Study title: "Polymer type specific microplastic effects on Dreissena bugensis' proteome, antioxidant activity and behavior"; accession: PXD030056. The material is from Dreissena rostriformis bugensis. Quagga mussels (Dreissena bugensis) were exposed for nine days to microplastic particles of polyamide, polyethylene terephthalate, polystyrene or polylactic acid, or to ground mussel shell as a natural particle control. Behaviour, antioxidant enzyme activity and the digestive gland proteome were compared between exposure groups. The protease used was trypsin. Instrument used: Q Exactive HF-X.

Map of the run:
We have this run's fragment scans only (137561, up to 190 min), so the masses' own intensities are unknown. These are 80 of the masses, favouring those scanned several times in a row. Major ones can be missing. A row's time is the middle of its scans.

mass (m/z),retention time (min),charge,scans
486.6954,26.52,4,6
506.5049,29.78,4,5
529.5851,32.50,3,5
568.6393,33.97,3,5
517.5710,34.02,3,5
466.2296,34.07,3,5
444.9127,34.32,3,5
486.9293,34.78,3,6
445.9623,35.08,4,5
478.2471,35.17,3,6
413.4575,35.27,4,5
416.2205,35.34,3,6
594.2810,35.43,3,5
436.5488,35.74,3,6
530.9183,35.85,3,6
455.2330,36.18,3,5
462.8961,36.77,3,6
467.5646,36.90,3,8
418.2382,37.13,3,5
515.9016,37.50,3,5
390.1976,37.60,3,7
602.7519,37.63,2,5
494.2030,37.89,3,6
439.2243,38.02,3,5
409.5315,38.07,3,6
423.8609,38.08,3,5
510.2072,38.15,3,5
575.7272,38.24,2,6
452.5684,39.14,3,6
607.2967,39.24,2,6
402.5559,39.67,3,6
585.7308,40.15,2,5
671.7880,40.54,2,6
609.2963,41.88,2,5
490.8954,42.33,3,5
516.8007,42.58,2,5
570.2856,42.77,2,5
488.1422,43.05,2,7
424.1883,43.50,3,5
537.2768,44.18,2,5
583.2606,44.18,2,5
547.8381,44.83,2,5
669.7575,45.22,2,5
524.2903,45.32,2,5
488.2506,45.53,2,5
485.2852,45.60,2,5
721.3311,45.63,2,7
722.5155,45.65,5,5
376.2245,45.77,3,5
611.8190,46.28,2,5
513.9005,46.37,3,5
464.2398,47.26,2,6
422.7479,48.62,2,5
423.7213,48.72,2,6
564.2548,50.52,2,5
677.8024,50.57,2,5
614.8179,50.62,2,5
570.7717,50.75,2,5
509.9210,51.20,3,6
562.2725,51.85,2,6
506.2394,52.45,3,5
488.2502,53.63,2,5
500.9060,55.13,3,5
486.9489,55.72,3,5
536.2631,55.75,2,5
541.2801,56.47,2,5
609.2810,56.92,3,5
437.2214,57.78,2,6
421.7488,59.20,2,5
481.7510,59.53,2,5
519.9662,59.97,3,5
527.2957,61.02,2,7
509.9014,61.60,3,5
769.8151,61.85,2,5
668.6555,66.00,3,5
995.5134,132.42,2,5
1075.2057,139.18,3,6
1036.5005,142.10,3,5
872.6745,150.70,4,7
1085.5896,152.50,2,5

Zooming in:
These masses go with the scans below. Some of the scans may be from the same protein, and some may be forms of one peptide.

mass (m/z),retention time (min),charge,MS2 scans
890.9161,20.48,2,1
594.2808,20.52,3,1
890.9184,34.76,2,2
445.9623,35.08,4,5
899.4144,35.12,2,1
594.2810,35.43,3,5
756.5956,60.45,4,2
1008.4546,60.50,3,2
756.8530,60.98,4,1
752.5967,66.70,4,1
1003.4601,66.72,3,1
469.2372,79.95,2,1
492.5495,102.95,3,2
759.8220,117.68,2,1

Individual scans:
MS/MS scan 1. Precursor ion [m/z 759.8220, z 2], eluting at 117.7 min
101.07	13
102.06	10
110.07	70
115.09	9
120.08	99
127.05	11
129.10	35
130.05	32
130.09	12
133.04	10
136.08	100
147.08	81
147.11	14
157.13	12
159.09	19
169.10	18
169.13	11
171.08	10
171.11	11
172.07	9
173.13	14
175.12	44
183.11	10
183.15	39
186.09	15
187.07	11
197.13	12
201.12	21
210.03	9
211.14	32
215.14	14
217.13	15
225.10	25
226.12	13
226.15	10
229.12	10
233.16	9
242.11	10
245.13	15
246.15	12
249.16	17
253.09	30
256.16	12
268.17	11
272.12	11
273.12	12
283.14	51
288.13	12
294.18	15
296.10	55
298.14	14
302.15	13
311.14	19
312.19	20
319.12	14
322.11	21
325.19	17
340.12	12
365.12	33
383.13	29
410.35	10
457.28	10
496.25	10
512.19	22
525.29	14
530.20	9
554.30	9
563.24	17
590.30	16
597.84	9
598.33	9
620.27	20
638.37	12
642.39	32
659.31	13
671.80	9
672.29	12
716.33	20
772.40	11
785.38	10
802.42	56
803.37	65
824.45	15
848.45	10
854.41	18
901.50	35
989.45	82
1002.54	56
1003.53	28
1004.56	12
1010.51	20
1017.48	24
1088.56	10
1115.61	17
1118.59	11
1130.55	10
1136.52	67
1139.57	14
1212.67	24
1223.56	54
Fragment ions: 110.07 = Imm-H, 120.08 = Imm-F, 136.08 = Imm-Y, 159.09 = Imm-W, 175.12 = y1, 245.13 = y2-NH3, 296.10 = b2, 365.12 = b3-H2O, 383.13 = b3, 496.25 = y4, 512.19 = b4-H2O, 530.20 = b4, 659.31 = y5, 671.80 = y11-H2O²⁺, 672.29 = y11-NH3²⁺, 716.33 = y6, 803.37 = y7, 989.45 = y8, 1136.52 = y9, 1223.56 = y10
Match: (carb)-DHSFWSGYFSSR
How sure: 85%
Could also be: another sequence or form (15%)
From: alpha-mannosidase (DPMN_035724, A0A9D4M9P2, Dreissena polymorpha)

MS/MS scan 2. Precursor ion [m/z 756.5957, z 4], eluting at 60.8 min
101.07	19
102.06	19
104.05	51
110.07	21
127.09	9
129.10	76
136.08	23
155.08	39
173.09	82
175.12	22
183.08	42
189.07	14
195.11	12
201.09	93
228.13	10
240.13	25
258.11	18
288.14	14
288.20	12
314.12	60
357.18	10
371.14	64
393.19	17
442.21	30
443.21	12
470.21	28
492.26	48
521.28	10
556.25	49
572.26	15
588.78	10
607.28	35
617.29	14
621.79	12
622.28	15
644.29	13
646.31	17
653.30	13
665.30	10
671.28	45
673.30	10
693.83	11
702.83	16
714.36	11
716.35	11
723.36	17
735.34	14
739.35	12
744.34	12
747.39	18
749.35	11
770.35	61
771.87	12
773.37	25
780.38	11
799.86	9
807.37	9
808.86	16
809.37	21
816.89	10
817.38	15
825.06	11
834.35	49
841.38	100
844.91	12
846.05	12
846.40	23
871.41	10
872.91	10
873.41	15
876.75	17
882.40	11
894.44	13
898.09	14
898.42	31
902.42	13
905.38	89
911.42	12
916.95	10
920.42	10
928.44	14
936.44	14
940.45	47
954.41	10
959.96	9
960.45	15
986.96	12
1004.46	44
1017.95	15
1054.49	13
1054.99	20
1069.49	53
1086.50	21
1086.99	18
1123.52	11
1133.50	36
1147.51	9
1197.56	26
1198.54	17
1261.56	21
Fragment ions: 101.07 = Imm-Q, 102.06 = a1, 104.05 = Imm-M, 110.07 = Imm-H, 136.08 = Imm-Y, 173.09 = a2, 175.12 = y1, 183.08 = b2-H2O, 189.07 = MG internal, 201.09 = b2, 228.13 = VQ internal, 258.11 = QE internal, 288.14 = MGV internal, 314.12 = b3-H2O, 357.18 = QEV internal, 371.14 = b4-H2O, 393.19 = y3, 470.21 = b5-H2O, 492.26 = y4-CH4SO, 556.25 = y4, 572.26 = b11-H2O²⁺, 607.28 = y5-CH4SO, 621.79 = b12-H2O²⁺, 622.28 = b12-NH3²⁺, 665.30 = b13-H2O²⁺, 671.28 = y5, 702.83 = b14²⁺, 744.34 = b15-H2O²⁺, 770.35 = y20³⁺, 808.86 = b16-H2O²⁺, 809.37 = b16-H2O²⁺ isotope, 834.35 = y6, 841.38 = y7-CH4SO, 846.05 = y22³⁺, 872.91 = b17-H2O²⁺, 873.41 = b17-NH3²⁺, 882.40 = y15²⁺, 898.09 = y24³⁺, 898.42 = y24³⁺ isotope, 905.38 = y7, 940.45 = y8-CH4SO, 960.45 = y17²⁺, 1004.46 = y8, 1017.95 = y18²⁺, 1054.49 = y19-CH4SO²⁺, 1054.99 = y19-CH4SO²⁺ isotope, 1069.49 = y9-CH4SO, 1086.50 = y19²⁺, 1133.50 = y9, 1197.56 = y10-CH4SO, 1261.56 = y10
Match: EAMGVVQHHDGVSGTEKQEVAYDYAM(ox)R
How sure: 99%
From: alpha-mannosidase (DPMN_035724, A0A9D4M9P2, Dreissena polymorpha)

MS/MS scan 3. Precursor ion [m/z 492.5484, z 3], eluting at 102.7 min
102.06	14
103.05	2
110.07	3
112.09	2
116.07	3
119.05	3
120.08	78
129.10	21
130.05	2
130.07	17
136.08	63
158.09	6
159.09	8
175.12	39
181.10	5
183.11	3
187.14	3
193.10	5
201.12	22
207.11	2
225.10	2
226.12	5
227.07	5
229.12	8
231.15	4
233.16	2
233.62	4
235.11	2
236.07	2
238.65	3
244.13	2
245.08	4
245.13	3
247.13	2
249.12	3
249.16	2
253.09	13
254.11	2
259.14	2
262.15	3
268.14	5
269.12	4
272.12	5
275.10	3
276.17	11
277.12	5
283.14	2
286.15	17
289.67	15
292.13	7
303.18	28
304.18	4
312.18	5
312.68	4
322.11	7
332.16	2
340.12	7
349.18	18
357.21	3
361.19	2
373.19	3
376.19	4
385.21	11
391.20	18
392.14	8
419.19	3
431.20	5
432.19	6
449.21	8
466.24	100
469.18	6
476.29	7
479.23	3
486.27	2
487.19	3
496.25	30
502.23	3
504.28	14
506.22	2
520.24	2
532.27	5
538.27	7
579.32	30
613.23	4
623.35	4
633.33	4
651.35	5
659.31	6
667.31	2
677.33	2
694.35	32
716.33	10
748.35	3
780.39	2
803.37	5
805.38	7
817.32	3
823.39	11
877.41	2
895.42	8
Against scan 1, the neutral mass is about 43.01 Da lighter. Recurring here: that scan's y1, y4, y5, y6 and y7. Shifted by that mass: scan 1's b2 to 253.09, b3 to 340.12, b4 to 487.19.
Fragment ions: 110.07 = Imm-H, 112.09 = Imm-R-NH3, 120.08 = Imm-F, 136.08 = Imm-Y, 158.09 = y1-NH3, 159.09 = Imm-W, 175.12 = y1, 225.10 = a2, 245.13 = y2-NH3, 253.09 = b2, 262.15 = y2, 322.11 = b3-H2O, 332.16 = y3-NH3, 340.12 = b3, 349.18 = y3, 469.18 = b4-H2O, 479.23 = y4-NH3, 487.19 = b4, 496.25 = y4, 659.31 = y5, 716.33 = y6, 803.37 = y7, 817.32 = b7
Match: DHSFWSGYFSSR
How sure: 99%
From: alpha-mannosidase (DPMN_035724, A0A9D4M9P2, Dreissena polymorpha)
Likely co-fragmented peptide: FKDIFEDIYQR [z=3] - 276.17 = b2, 303.18 = y2, 391.20 = b3, 466.24 = y3, 504.28 = b4, 579.32 = y4, 651.35 = b5, 694.35 = y5, 780.39 = b6, 823.39 = y6, 895.42 = b7

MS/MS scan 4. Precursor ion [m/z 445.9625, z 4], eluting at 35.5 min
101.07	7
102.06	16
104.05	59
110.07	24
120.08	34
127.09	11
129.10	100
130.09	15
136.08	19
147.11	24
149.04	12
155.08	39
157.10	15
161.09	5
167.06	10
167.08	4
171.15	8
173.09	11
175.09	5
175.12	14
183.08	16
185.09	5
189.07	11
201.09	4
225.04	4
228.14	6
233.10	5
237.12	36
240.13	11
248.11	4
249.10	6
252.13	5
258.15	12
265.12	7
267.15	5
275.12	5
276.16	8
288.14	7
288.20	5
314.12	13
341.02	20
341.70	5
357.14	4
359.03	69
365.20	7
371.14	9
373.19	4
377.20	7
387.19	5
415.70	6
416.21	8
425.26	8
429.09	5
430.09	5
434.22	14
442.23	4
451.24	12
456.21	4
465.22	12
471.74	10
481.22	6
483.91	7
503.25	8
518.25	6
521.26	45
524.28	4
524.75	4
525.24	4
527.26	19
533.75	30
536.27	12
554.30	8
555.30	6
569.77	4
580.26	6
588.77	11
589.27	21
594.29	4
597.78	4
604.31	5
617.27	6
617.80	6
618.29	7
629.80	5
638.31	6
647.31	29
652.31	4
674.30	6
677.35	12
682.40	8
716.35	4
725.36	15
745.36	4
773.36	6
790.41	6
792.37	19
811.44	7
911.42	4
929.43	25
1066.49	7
Against scan 2, this peptide measures about 1242.53 Da lighter. The peaks in common include that scan's b2. Moved by the same mass, divided by the ion's charge: that scan's y19²⁺ to 465.22 (y9²⁺ here), y24³⁺ to 483.91 (y14³⁺ here).
Fragment ions: 101.07 = Imm-Q, 102.06 = a1, 104.05 = Imm-M, 110.07 = Imm-H, 129.10 = y1-H2O, 130.09 = y1-NH3, 147.11 = y1, 157.10 = GV internal, 173.09 = a2, 183.08 = b2-H2O, 189.07 = MG internal, 201.09 = b2, 228.14 = VQ internal, 252.13 = y5-H2O²⁺, 258.15 = y2-H2O, 275.12 = HH internal, 276.16 = y2, 288.14 = MGV internal, 314.12 = b3-H2O, 365.20 = VQH internal, 371.14 = b4-H2O, 377.20 = y3, 416.21 = y4-H2O, 434.22 = y4, 456.21 = y9-H2O²⁺, 465.22 = y9²⁺, 483.91 = y14³⁺, 503.25 = y5-H2O, 521.26 = y5, 533.75 = y10²⁺, 588.77 = y11-H2O²⁺, 589.27 = y11-NH3²⁺, 597.78 = y11²⁺, 638.31 = y12-H2O²⁺, 647.31 = y12²⁺, 677.35 = y7, 716.35 = y14-H2O²⁺, 725.36 = y14²⁺, 792.37 = y8, 911.42 = y9-H2O, 929.43 = y9, 1066.49 = y10
Match: EAMGVVQHHDGVSGTEK
How sure: 99%
From: alpha-mannosidase (DPMN_035724, A0A9D4M9P2, Dreissena polymorpha)

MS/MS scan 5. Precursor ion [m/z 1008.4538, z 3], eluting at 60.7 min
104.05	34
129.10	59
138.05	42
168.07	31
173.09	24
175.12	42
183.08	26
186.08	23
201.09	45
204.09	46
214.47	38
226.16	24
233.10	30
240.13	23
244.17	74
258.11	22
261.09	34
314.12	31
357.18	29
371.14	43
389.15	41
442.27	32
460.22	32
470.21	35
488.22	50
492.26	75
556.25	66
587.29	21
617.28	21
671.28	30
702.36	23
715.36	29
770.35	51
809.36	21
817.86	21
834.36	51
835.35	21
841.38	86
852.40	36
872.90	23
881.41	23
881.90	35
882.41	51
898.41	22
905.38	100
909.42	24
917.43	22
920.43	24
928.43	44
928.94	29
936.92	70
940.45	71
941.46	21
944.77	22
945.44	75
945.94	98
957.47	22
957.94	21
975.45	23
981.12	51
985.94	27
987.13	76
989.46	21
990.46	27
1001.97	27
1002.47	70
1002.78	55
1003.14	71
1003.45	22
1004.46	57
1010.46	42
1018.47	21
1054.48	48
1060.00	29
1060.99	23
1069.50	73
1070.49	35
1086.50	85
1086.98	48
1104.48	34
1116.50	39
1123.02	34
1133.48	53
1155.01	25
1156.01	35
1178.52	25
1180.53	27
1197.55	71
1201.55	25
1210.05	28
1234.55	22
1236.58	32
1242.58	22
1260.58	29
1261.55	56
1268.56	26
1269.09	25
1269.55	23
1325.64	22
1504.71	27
The same neutral mass as scan 2, at another charge and at about the same time. Shared peaks include that scan's y5, y6, y7, y8, y9, y10, y15²⁺ and y19²⁺.
Fragment ions: 104.05 = Imm-M, 173.09 = a2, 175.12 = y1, 183.08 = b2-H2O, 201.09 = b2, 258.11 = QE internal, 314.12 = b3-H2O, 357.18 = QEV internal, 371.14 = b4-H2O, 389.15 = b4, 460.22 = a5, 470.21 = b5-H2O, 488.22 = b5, 492.26 = y4-CH4SO, 556.25 = y4, 587.29 = b6, 671.28 = y5, 770.35 = y6-CH4SO, 809.36 = b16-NH3²⁺, 817.86 = b16²⁺, 834.36 = y6, 841.38 = y7-CH4SO, 852.40 = b8, 872.90 = b17-H2O²⁺, 881.90 = b17²⁺, 882.41 = y15²⁺, 905.38 = y7, 936.92 = b18-H2O²⁺, 940.45 = y8-CH4SO, 945.94 = b18²⁺, 987.13 = precursor-CH4SO³⁺, 989.46 = b9, 1002.78 = precursor-NH3³⁺, 1004.46 = y8, 1010.46 = b19²⁺, 1054.48 = y19-CH4SO²⁺, 1060.00 = b20²⁺, 1069.50 = y9-CH4SO, 1086.50 = y19²⁺, 1086.98 = b21-NH3²⁺, 1104.48 = b10, 1123.02 = y20-CH4SO²⁺, 1133.48 = y9, 1155.01 = y20²⁺, 1197.55 = y10-CH4SO, 1210.05 = y21-H2O²⁺, 1234.55 = b23²⁺, 1236.58 = y22-CH4SO²⁺, 1242.58 = b12-H2O, 1260.58 = b12, 1261.55 = y10, 1268.56 = y22²⁺
Match: EAMGVVQHHDGVSGTEKQEVAYDYAM(ox)R
How sure: 99%
From: alpha-mannosidase (DPMN_035724, A0A9D4M9P2, Dreissena polymorpha)

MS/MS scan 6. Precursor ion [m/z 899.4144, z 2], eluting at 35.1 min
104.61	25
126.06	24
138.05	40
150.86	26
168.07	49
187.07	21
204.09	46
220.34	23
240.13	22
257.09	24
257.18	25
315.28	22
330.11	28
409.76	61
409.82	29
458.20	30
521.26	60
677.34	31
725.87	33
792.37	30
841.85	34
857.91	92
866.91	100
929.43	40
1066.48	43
Fragment ions: 330.11 = b3-H2O, 521.26 = y5, 677.34 = y7, 792.37 = y8, 866.91 = precursor-CH4SO²⁺, 929.43 = y9, 1066.48 = y10
Match: EAM(ox)GVVQHHDGVSGTEK at M+1
How sure: 90%
From: alpha-mannosidase (DPMN_035724, A0A9D4M9P2, Dreissena polymorpha)

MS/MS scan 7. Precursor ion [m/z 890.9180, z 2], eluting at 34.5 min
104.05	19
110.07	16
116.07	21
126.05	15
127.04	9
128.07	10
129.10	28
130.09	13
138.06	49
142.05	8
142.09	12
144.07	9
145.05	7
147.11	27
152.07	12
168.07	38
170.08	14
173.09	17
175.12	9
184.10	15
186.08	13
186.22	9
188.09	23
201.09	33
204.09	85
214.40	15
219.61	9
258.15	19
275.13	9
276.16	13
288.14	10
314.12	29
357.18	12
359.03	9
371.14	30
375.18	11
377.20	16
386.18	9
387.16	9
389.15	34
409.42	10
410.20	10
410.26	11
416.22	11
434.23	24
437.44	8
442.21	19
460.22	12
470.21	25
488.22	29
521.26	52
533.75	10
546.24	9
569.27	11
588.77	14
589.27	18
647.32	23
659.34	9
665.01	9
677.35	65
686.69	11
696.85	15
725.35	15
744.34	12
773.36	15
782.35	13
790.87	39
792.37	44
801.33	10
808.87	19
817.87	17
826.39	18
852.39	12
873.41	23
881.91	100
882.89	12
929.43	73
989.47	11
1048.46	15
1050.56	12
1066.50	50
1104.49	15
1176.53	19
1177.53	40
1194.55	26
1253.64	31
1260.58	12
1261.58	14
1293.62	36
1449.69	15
The same neutral mass as scan 4, in a different charge state. The peaks in common include scan 4's y5, y7, y8, y9, y10, y10²⁺, y12²⁺ and y14²⁺.
Fragment ions: 104.05 = Imm-M, 110.07 = Imm-H, 129.10 = y1-H2O, 130.09 = y1-NH3, 147.11 = y1, 173.09 = a2, 201.09 = b2, 258.15 = y2-H2O, 275.13 = HH internal, 276.16 = y2, 288.14 = MGV internal, 314.12 = b3-H2O, 371.14 = b4-H2O, 377.20 = y3, 389.15 = b4, 416.22 = y4-H2O, 434.23 = y4, 470.21 = b5-H2O, 488.22 = b5, 521.26 = y5, 533.75 = y10²⁺, 569.27 = b6-H2O, 588.77 = y11-H2O²⁺, 589.27 = y11-NH3²⁺, 647.32 = y12²⁺, 659.34 = y7-H2O, 677.35 = y7, 696.85 = y13²⁺, 725.35 = y14²⁺, 744.34 = b15-H2O²⁺, 782.35 = y15-NH3²⁺, 790.87 = y15²⁺, 792.37 = y8, 808.87 = b16-H2O²⁺, 817.87 = b16²⁺, 826.39 = y16²⁺, 852.39 = b8, 881.91 = precursor-H2O²⁺, 929.43 = y9, 989.47 = b9, 1048.46 = y10-H2O, 1066.50 = y10, 1104.49 = b10, 1176.53 = y11-H2O, 1177.53 = y11-NH3, 1194.55 = y11, 1260.58 = b12, 1261.58 = b12 isotope, 1293.62 = y12, 1449.69 = y14
Match: EAMGVVQHHDGVSGTEK
How sure: 99%
From: alpha-mannosidase (DPMN_035724, A0A9D4M9P2, Dreissena polymorpha)

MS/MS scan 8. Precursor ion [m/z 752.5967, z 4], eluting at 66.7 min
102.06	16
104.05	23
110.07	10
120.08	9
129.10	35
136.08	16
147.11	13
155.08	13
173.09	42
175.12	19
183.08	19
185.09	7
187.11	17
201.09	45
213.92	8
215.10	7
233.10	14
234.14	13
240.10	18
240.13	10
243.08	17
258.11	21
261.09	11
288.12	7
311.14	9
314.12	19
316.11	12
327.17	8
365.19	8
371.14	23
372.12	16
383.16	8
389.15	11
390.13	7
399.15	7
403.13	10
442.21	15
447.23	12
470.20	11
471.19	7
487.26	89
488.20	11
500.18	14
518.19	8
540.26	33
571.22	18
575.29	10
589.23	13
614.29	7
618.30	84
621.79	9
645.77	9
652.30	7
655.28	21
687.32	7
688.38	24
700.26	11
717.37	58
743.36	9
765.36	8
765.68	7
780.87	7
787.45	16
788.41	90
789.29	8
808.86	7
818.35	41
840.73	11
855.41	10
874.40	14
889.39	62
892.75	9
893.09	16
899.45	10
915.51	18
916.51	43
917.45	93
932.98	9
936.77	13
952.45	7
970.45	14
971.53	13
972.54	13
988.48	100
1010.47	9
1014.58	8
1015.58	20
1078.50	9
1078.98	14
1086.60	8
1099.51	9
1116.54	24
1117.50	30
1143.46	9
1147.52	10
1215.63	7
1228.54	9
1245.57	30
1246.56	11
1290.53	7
Compared with scan 5, the neutral mass is about 15.98 Da lighter. Recurring here: that scan's b2, b4, b19²⁺ and y1. Shifted by that mass, divided by the ion's charge: scan 5's y4 to 540.26, y7 to 889.39, y9 to 1117.50, y15²⁺ to 874.40, y19²⁺ to 1078.50.
Fragment ions: 102.06 = a1, 104.05 = Imm-M, 110.07 = Imm-H, 136.08 = Imm-Y, 173.09 = a2, 175.12 = y1, 183.08 = b2-H2O, 201.09 = b2, 314.12 = b3-H2O, 365.19 = VQH internal, 371.14 = b4-H2O, 389.15 = b4, 540.26 = y4, 621.79 = b12-H2O²⁺, 655.28 = y5, 687.32 = y11²⁺, 808.86 = b16-H2O²⁺, 818.35 = y6, 840.73 = y22³⁺, 874.40 = y15²⁺, 889.39 = y7, 892.75 = y24³⁺, 893.09 = y24³⁺ isotope, 952.45 = y17²⁺, 970.45 = y8-H2O, 1010.47 = b19²⁺, 1078.50 = y19²⁺, 1117.50 = y9, 1228.54 = y10-NH3
Match: EAMGVVQHHDGVSGTEKQEVAYDYAMR
How sure: 99%
From: alpha-mannosidase (DPMN_035724, A0A9D4M9P2, Dreissena polymorpha)
Likely co-fragmented peptide: TADEAVQVIQSGQR [z=2] - 288.12 = b3, 447.23 = y4, 488.20 = b5, 575.29 = y5, 688.38 = y6, 915.51 = y8

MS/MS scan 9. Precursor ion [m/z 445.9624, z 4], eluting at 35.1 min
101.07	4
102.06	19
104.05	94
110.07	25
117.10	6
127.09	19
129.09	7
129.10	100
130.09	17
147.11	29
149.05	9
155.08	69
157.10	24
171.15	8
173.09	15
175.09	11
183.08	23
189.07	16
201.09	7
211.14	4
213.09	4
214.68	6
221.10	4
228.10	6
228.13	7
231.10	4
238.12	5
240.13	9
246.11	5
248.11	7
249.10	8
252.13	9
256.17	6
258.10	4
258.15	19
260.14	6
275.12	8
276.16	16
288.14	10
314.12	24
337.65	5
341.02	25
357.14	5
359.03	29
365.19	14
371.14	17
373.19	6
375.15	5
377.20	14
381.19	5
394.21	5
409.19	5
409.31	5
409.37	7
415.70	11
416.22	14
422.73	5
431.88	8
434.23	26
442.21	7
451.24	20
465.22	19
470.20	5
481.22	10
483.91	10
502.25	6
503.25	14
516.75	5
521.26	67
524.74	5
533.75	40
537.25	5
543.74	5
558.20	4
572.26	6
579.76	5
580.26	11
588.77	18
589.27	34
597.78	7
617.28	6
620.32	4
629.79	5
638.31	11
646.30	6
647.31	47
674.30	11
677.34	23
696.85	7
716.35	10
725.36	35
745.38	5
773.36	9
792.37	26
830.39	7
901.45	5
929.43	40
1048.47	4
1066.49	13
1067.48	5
The same precursor as scan 4 and at about the same time. Recurring here: scan 4's y9, y9²⁺, y10, y10²⁺, y11²⁺, y12²⁺, y14²⁺ and y14³⁺.
Fragment ions: 101.07 = Imm-Q, 102.06 = a1, 104.05 = Imm-M, 110.07 = Imm-H, 129.10 = y1-H2O, 130.09 = y1-NH3, 147.11 = y1, 157.10 = GV internal, 173.09 = a2, 183.08 = b2-H2O, 189.07 = MG internal, 201.09 = b2, 213.09 = TE-H2O internal, 228.10 = SGT-H2O internal, 228.13 = VQ internal, 231.10 = TE internal, 246.11 = SGT internal, 252.13 = y5-H2O²⁺, 256.17 = GVV internal, 258.15 = y2-H2O, 275.12 = HH internal, 276.16 = y2, 288.14 = MGV internal, 314.12 = b3-H2O, 365.19 = VQH internal, 371.14 = b4-H2O, 375.15 = SGTE internal, 377.20 = y3, 416.22 = y4-H2O, 431.88 = y12³⁺, 434.23 = y4, 465.22 = y9²⁺, 470.20 = b5-H2O, 483.91 = y14³⁺, 502.25 = VQHH internal, 503.25 = y5-H2O, 521.26 = y5, 524.74 = y10-H2O²⁺, 533.75 = y10²⁺, 543.74 = b10-H2O²⁺, 572.26 = b11-H2O²⁺, 588.77 = y11-H2O²⁺, 589.27 = y11-NH3²⁺, 597.78 = y11²⁺, 620.32 = y6, 638.31 = y12-H2O²⁺, 647.31 = y12²⁺, 674.30 = b13²⁺, 677.34 = y7, 696.85 = y13²⁺, 716.35 = y14-H2O²⁺, 725.36 = y14²⁺, 792.37 = y8, 929.43 = y9, 1048.47 = y10-H2O, 1066.49 = y10
Match: EAMGVVQHHDGVSGTEK
How sure: 99%
From: alpha-mannosidase (DPMN_035724, A0A9D4M9P2, Dreissena polymorpha)

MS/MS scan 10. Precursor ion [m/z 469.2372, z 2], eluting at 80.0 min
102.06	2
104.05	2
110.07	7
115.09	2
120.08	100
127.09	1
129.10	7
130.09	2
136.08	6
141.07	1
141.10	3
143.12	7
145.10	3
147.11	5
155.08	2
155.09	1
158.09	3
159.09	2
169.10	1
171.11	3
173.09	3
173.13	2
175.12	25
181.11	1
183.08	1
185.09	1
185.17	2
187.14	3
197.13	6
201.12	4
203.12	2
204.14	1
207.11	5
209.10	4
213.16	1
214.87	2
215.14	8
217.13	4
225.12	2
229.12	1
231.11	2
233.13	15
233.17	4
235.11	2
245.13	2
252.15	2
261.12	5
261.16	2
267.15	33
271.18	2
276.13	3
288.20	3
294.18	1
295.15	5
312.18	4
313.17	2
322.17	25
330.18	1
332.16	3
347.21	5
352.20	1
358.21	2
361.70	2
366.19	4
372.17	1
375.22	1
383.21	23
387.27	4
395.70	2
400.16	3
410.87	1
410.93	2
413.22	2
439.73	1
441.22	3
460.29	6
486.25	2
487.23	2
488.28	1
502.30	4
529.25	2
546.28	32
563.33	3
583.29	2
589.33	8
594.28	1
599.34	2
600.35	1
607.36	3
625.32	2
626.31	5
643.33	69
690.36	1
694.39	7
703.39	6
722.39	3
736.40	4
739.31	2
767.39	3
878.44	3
Fragment ions: 110.07 = Imm-H, 120.08 = Imm-F, 136.08 = Imm-Y, 158.09 = y1-NH3, 175.12 = y1, 181.11 = AH-CO internal, 207.11 = YA-CO internal, 209.10 = AH internal, 217.13 = FP-CO internal, 233.13 = PY-CO internal, 235.11 = YA internal, 245.13 = FP internal, 261.12 = PY internal, 267.15 = a2, 295.15 = b2, 312.18 = y2, 322.17 = y5²⁺, 332.16 = PYA internal, 366.19 = y3-NH3, 372.17 = YAH internal, 383.21 = y3, 395.70 = y6²⁺, 529.25 = y4-NH3, 546.28 = y4, 643.33 = y5
Match: FFPYAHR
How sure: 99%
From: alpha-mannosidase (DPMN_035724, A0A9D4M9P2, Dreissena polymorpha)

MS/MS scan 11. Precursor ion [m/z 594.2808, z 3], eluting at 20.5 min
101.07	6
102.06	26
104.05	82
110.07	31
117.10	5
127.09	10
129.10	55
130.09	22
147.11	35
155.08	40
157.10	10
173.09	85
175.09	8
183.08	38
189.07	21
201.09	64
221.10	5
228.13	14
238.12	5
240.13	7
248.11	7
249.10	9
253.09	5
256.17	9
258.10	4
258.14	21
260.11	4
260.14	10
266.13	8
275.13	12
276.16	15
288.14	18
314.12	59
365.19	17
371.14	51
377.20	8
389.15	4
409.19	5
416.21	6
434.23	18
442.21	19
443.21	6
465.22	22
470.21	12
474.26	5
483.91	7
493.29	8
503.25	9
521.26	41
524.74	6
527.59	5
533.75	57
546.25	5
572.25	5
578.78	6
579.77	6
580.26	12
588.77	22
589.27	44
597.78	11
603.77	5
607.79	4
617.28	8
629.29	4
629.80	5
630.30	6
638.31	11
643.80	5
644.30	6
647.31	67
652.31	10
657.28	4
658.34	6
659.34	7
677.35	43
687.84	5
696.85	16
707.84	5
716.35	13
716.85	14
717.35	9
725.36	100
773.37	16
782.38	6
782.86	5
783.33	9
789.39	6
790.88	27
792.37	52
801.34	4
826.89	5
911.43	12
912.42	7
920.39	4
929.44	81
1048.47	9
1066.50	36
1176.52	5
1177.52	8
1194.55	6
Same neutral mass as scan 9, at another charge, but 15 min earlier. Recurring here: scan 9's y9²⁺, y10, y10²⁺, y11²⁺, y12²⁺, y13²⁺, y14²⁺ and y14³⁺.
Fragment ions: 101.07 = Imm-Q, 102.06 = a1, 104.05 = Imm-M, 110.07 = Imm-H, 129.10 = y1-H2O, 130.09 = y1-NH3, 147.11 = y1, 157.10 = GV internal, 173.09 = a2, 183.08 = b2-H2O, 189.07 = MG internal, 201.09 = b2, 228.13 = VQ internal, 253.09 = HD internal, 256.17 = GVV internal, 258.14 = y2-H2O, 266.13 = QH internal, 275.13 = HH internal, 276.16 = y2, 288.14 = MGV internal, 314.12 = b3-H2O, 365.19 = VQH internal, 371.14 = b4-H2O, 377.20 = y3, 389.15 = b4, 409.19 = HDGV internal, 416.21 = y4-H2O, 434.23 = y4, 465.22 = y9²⁺, 470.21 = b5-H2O, 483.91 = y14³⁺, 503.25 = y5-H2O, 521.26 = y5, 524.74 = y10-H2O²⁺, 527.59 = y15³⁺, 533.75 = y10²⁺, 572.25 = b11-H2O²⁺, 588.77 = y11-H2O²⁺, 589.27 = y11-NH3²⁺, 597.78 = y11²⁺, 638.31 = y12-H2O²⁺, 647.31 = y12²⁺, 659.34 = y7-H2O, 677.35 = y7, 687.84 = y13-H2O²⁺, 696.85 = y13²⁺, 716.35 = y14-H2O²⁺, 716.85 = y14-NH3²⁺, 725.36 = y14²⁺, 790.88 = y15²⁺, 792.37 = y8, 911.43 = y9-H2O, 929.44 = y9, 1066.50 = y10, 1177.52 = y11-NH3, 1194.55 = y11
Match: EAMGVVQHHDGVSGTEK
How sure: 99%
From: alpha-mannosidase (DPMN_035724, A0A9D4M9P2, Dreissena polymorpha)

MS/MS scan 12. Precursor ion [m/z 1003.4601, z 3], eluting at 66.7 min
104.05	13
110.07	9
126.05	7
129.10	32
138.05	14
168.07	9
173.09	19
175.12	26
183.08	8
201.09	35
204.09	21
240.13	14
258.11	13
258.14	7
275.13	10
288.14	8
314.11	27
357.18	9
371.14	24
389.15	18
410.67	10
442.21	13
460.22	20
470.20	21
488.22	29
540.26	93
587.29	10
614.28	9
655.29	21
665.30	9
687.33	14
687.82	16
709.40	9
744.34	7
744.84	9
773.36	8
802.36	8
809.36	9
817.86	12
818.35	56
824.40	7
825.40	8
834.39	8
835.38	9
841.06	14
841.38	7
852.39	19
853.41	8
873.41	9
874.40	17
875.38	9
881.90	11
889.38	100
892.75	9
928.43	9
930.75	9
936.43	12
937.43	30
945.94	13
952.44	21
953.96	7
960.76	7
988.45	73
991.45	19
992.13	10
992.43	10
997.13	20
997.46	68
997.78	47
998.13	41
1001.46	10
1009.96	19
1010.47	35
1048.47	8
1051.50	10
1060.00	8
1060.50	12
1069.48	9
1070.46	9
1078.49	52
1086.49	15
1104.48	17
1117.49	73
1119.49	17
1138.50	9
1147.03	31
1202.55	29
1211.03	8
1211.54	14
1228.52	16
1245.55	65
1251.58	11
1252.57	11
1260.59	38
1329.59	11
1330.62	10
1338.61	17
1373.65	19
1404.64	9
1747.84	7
Fragment ions: 104.05 = Imm-M, 110.07 = Imm-H, 173.09 = a2, 175.12 = y1, 183.08 = b2-H2O, 201.09 = b2, 240.13 = EK-H2O internal, 258.11 = QE internal, 258.14 = EK internal, 275.13 = HH internal, 288.14 = MGV internal, 314.11 = b3-H2O, 357.18 = QEV internal, 371.14 = b4-H2O, 389.15 = b4, 460.22 = a5, 470.20 = b5-H2O, 488.22 = b5, 540.26 = y4, 587.29 = b6, 614.28 = y10-H2O²⁺, 655.29 = y5, 665.30 = b13-H2O²⁺, 687.33 = y11²⁺, 744.34 = b15-H2O²⁺, 744.84 = b15-NH3²⁺, 802.36 = y13²⁺, 809.36 = b16-NH3²⁺, 817.86 = b16²⁺, 818.35 = y6, 834.39 = b8-H2O, 835.38 = b8-NH3, 852.39 = b8, 873.41 = b17-NH3²⁺, 874.40 = y15²⁺, 881.90 = b17²⁺, 889.38 = y7, 892.75 = y24³⁺, 936.43 = y25³⁺, 937.43 = b18-NH3²⁺, 945.94 = b18²⁺, 952.44 = y17²⁺, 988.45 = y8, 997.13 = precursor-H2O³⁺, 997.46 = precursor-NH3³⁺, 1001.46 = b19-H2O²⁺, 1009.96 = y18²⁺, 1010.47 = b19²⁺, 1051.50 = b20-NH3²⁺, 1060.00 = b20²⁺, 1060.50 = b20²⁺ isotope, 1069.48 = y19-H2O²⁺, 1078.49 = y19²⁺, 1086.49 = b10-H2O, 1104.48 = b10, 1117.49 = y9, 1138.50 = y20-NH3²⁺, 1147.03 = y20²⁺, 1202.55 = y21-NH3²⁺, 1211.03 = y21²⁺, 1211.54 = y21²⁺ isotope, 1228.52 = y10-NH3, 1245.55 = y10, 1251.58 = y22-H2O²⁺, 1260.59 = b12, 1329.59 = b13-H2O, 1338.61 = y24²⁺, 1373.65 = y11, 1404.64 = b14
Match: EAMGVVQHHDGVSGTEKQEVAYDYAMR at M+1
How sure: 99%
From: alpha-mannosidase (DPMN_035724, A0A9D4M9P2, Dreissena polymorpha)

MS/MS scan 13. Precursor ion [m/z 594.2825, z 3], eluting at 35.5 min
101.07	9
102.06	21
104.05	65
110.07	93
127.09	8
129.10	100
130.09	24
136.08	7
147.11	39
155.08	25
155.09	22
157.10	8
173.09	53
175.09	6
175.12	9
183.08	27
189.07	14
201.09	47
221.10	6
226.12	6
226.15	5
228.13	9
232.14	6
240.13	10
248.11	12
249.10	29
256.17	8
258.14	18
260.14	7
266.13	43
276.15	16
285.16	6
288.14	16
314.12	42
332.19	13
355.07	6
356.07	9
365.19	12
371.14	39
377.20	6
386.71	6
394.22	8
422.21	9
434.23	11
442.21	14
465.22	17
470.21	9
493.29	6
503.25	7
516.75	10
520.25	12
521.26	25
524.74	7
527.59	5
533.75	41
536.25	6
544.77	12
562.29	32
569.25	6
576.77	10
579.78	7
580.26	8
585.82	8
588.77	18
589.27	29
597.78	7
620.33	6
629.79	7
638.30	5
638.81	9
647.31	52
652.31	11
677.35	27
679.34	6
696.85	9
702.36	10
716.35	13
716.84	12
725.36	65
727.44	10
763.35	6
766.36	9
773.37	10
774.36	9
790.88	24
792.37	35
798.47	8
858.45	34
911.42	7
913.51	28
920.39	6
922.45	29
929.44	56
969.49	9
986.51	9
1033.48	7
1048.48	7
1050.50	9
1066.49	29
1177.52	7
Same neutral mass as scan 7, in a different charge state. The peaks in common include that scan's y8, y9, y10, y10²⁺, y12²⁺, y13²⁺, y14²⁺ and y15²⁺.
Fragment ions: 101.07 = Imm-Q, 102.06 = a1, 104.05 = Imm-M, 110.07 = Imm-H, 129.10 = y1-H2O, 130.09 = y1-NH3, 147.11 = y1, 157.10 = GV internal, 173.09 = a2, 183.08 = b2-H2O, 189.07 = MG internal, 201.09 = b2, 228.13 = VQ internal, 256.17 = GVV internal, 258.14 = y2-H2O, 266.13 = QH internal, 276.15 = y2, 288.14 = MGV internal, 314.12 = b3-H2O, 365.19 = VQH internal, 371.14 = b4-H2O, 377.20 = y3, 434.23 = y4, 465.22 = y9²⁺, 470.21 = b5-H2O, 503.25 = y5-H2O, 521.26 = y5, 524.74 = y10-H2O²⁺, 527.59 = y15³⁺, 533.75 = y10²⁺, 588.77 = y11-H2O²⁺, 589.27 = y11-NH3²⁺, 597.78 = y11²⁺, 620.33 = y6, 647.31 = y12²⁺, 677.35 = y7, 696.85 = y13²⁺, 716.35 = y14-H2O²⁺, 716.84 = y14-NH3²⁺, 725.36 = y14²⁺, 774.36 = y8-H2O, 790.88 = y15²⁺, 792.37 = y8, 911.42 = y9-H2O, 929.44 = y9, 1048.48 = y10-H2O, 1066.49 = y10, 1177.52 = y11-NH3
Match: EAMGVVQHHDGVSGTEK
How sure: 99%
From: alpha-mannosidase (DPMN_035724, A0A9D4M9P2, Dreissena polymorpha)

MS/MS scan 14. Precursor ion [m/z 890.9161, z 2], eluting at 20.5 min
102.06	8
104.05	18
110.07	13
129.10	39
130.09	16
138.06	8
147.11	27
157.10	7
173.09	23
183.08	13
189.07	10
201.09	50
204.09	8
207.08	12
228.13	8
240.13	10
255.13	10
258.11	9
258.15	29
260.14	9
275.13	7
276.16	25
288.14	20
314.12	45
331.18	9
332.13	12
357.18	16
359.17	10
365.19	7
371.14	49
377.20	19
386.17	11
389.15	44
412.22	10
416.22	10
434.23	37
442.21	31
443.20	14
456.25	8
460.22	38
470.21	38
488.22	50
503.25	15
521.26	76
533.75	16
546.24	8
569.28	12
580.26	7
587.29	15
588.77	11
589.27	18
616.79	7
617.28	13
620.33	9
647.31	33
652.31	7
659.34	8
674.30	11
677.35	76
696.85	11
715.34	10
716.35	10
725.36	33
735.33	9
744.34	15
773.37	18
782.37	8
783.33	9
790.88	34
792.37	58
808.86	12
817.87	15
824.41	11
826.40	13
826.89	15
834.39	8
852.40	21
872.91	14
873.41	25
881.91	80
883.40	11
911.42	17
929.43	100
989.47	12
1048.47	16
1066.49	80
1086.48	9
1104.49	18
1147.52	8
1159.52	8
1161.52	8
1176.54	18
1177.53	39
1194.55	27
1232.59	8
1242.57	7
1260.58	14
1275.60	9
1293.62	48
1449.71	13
The same neutral mass as scan 9, at another charge, but 15 min earlier. Shared peaks include that scan's y7, y8, y9, y10, y10²⁺, y12²⁺, y13²⁺ and y14²⁺.
Fragment ions: 102.06 = a1, 104.05 = Imm-M, 110.07 = Imm-H, 129.10 = y1-H2O, 130.09 = y1-NH3, 147.11 = y1, 157.10 = GV internal, 173.09 = a2, 183.08 = b2-H2O, 189.07 = MG internal, 201.09 = b2, 228.13 = VQ internal, 258.15 = y2-H2O, 275.13 = HH internal, 276.16 = y2, 288.14 = MGV internal, 314.12 = b3-H2O, 332.13 = b3, 365.19 = VQH internal, 371.14 = b4-H2O, 377.20 = y3, 389.15 = b4, 416.22 = y4-H2O, 434.23 = y4, 460.22 = a5, 470.21 = b5-H2O, 488.22 = b5, 503.25 = y5-H2O, 521.26 = y5, 533.75 = y10²⁺, 569.28 = b6-H2O, 587.29 = b6, 588.77 = y11-H2O²⁺, 589.27 = y11-NH3²⁺, 620.33 = y6, 647.31 = y12²⁺, 659.34 = y7-H2O, 674.30 = b13²⁺, 677.35 = y7, 696.85 = y13²⁺, 715.34 = b7, 716.35 = y14-H2O²⁺, 725.36 = y14²⁺, 744.34 = b15-H2O²⁺, 782.37 = y15-NH3²⁺, 790.88 = y15²⁺, 792.37 = y8, 808.86 = b16-H2O²⁺, 817.87 = b16²⁺, 824.41 = a8, 826.40 = y16²⁺, 834.39 = b8-H2O, 852.40 = b8, 881.91 = precursor-H2O²⁺, 911.42 = y9-H2O, 929.43 = y9, 989.47 = b9, 1048.47 = y10-H2O, 1066.49 = y10, 1086.48 = b10-H2O, 1104.49 = b10, 1161.52 = b11, 1176.54 = y11-H2O, 1177.53 = y11-NH3, 1194.55 = y11, 1232.59 = a12, 1242.57 = b12-H2O, 1260.58 = b12, 1275.60 = y12-H2O, 1293.62 = y12, 1449.71 = y14
Match: EAMGVVQHHDGVSGTEK
How sure: 99%
From: alpha-mannosidase (DPMN_035724, A0A9D4M9P2, Dreissena polymorpha)

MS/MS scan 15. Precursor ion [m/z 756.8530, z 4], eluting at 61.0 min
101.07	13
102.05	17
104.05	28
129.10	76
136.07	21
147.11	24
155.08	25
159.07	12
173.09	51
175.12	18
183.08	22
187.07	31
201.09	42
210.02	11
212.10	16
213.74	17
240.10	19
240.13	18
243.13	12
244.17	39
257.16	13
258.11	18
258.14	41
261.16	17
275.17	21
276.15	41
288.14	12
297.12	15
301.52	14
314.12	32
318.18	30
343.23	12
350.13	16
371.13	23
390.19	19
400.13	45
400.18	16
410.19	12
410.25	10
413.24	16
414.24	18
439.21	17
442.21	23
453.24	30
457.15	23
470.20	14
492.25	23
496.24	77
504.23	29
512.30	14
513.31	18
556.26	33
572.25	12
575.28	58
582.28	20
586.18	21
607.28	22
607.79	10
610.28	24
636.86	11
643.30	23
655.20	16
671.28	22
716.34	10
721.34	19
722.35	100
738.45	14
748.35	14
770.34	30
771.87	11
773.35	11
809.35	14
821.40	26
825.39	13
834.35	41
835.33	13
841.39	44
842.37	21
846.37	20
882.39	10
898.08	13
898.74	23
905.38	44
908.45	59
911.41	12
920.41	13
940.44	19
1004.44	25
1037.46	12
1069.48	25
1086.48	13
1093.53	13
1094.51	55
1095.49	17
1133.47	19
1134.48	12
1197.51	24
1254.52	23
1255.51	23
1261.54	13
Fragment ions: 101.07 = Imm-Q, 102.05 = a1, 104.05 = Imm-M, 136.07 = Imm-Y, 173.09 = a2, 175.12 = y1, 183.08 = b2-H2O, 201.09 = b2, 288.14 = MGV internal, 314.12 = b3-H2O, 371.13 = b4-H2O, 470.20 = b5-H2O, 492.25 = y4-CH4SO, 556.26 = y4, 572.25 = b11-H2O²⁺, 671.28 = y5, 770.34 = y20³⁺, 809.35 = b16-NH3²⁺, 834.35 = y6, 882.39 = y15²⁺, 898.08 = y24³⁺, 905.38 = y7, 1004.44 = y8, 1086.48 = y19²⁺, 1261.54 = y10
Match: EAMGVVQHHDGVSGTEKQEVAYDYAM(ox)R at M+1
How sure: 90%
From: alpha-mannosidase (DPMN_035724, A0A9D4M9P2, Dreissena polymorpha)

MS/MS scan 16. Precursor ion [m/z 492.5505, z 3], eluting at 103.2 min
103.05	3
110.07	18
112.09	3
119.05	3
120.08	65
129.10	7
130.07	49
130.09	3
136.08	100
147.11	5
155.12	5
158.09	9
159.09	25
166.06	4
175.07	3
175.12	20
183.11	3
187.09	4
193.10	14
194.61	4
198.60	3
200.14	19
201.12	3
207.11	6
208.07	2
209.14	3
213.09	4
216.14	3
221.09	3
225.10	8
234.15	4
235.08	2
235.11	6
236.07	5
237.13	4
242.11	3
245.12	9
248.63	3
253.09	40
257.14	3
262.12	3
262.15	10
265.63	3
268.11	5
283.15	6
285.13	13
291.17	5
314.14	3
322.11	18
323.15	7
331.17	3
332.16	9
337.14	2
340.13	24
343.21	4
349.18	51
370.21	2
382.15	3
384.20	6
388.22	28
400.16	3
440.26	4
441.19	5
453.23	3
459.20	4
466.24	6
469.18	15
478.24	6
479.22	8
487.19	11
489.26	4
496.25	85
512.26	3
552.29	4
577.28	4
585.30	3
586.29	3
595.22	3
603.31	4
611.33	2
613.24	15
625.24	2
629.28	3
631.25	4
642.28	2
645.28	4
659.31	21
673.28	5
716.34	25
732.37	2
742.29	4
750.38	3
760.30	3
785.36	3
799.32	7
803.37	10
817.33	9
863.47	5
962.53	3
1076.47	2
Same precursor as scan 3. Recurring here: that scan's b7, y1, y2, y3, y4, y5, y6 and y7.
Fragment ions: 110.07 = Imm-H, 112.09 = Imm-R-NH3, 120.08 = Imm-F, 136.08 = Imm-Y, 158.09 = y1-NH3, 159.09 = Imm-W, 175.07 = SS internal, 175.12 = y1, 193.10 = GY-CO internal, 207.11 = SF-CO internal, 221.09 = GY internal, 225.10 = a2, 235.08 = b2-H2O, 235.11 = SF internal, 245.12 = y2-NH3, 248.63 = y4²⁺, 253.09 = b2, 262.15 = y2, 322.11 = b3-H2O, 331.17 = y3-H2O, 332.16 = y3-NH3, 337.14 = b5²⁺, 340.13 = b3, 349.18 = y3, 400.16 = b7-H2O²⁺, 459.20 = a4, 469.18 = b4-H2O, 478.24 = y4-H2O, 487.19 = b4, 496.25 = y4, 645.28 = a5, 659.31 = y5, 673.28 = b5, 716.34 = y6, 742.29 = b6-H2O, 760.30 = b6, 785.36 = y7-H2O, 799.32 = b7-H2O, 803.37 = y7, 817.33 = b7
Match: DHSFWSGYFSSR
How sure: 99%
From: alpha-mannosidase (DPMN_035724, A0A9D4M9P2, Dreissena polymorpha)

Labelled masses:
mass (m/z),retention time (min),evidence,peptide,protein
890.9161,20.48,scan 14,EAMGVVQHHDGVSGTEK,alpha-mannosidase (A0A9D4M9P2)
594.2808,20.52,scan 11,EAMGVVQHHDGVSGTEK,alpha-mannosidase (A0A9D4M9P2)
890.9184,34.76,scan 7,EAMGVVQHHDGVSGTEK,alpha-mannosidase (A0A9D4M9P2)
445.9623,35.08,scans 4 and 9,EAMGVVQHHDGVSGTEK,alpha-mannosidase (A0A9D4M9P2)
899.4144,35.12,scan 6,EAM(ox)GVVQHHDGVSGTEK at M+1,alpha-mannosidase (A0A9D4M9P2)
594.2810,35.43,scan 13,EAMGVVQHHDGVSGTEK,alpha-mannosidase (A0A9D4M9P2)
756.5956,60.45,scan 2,EAMGVVQHHDGVSGTEKQEVAYDYAM(ox)R,alpha-mannosidase (A0A9D4M9P2)
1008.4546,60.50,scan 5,EAMGVVQHHDGVSGTEKQEVAYDYAM(ox)R,alpha-mannosidase (A0A9D4M9P2)
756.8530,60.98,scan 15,EAMGVVQHHDGVSGTEKQEVAYDYAM(ox)R at M+1,alpha-mannosidase (A0A9D4M9P2)
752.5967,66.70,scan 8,EAMGVVQHHDGVSGTEKQEVAYDYAMR,alpha-mannosidase (A0A9D4M9P2)
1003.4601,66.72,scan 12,EAMGVVQHHDGVSGTEKQEVAYDYAMR at M+1,alpha-mannosidase (A0A9D4M9P2)
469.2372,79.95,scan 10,FFPYAHR,alpha-mannosidase (A0A9D4M9P2)
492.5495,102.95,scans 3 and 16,DHSFWSGYFSSR,alpha-mannosidase (A0A9D4M9P2)
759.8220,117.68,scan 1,(carb)-DHSFWSGYFSSR,alpha-mannosidase (A0A9D4M9P2)

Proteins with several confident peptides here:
- Scans 1, 2, 3, 4, 5, 6, 7, 8, 9, 10, 11, 12, 13, 14, 15 and 16: 4 peptides of alpha-mannosidase (DPMN_035724, A0A9D4M9P2, Dreissena polymorpha). These scans cover residues 671-689 and 730-756 of its 1342 residues.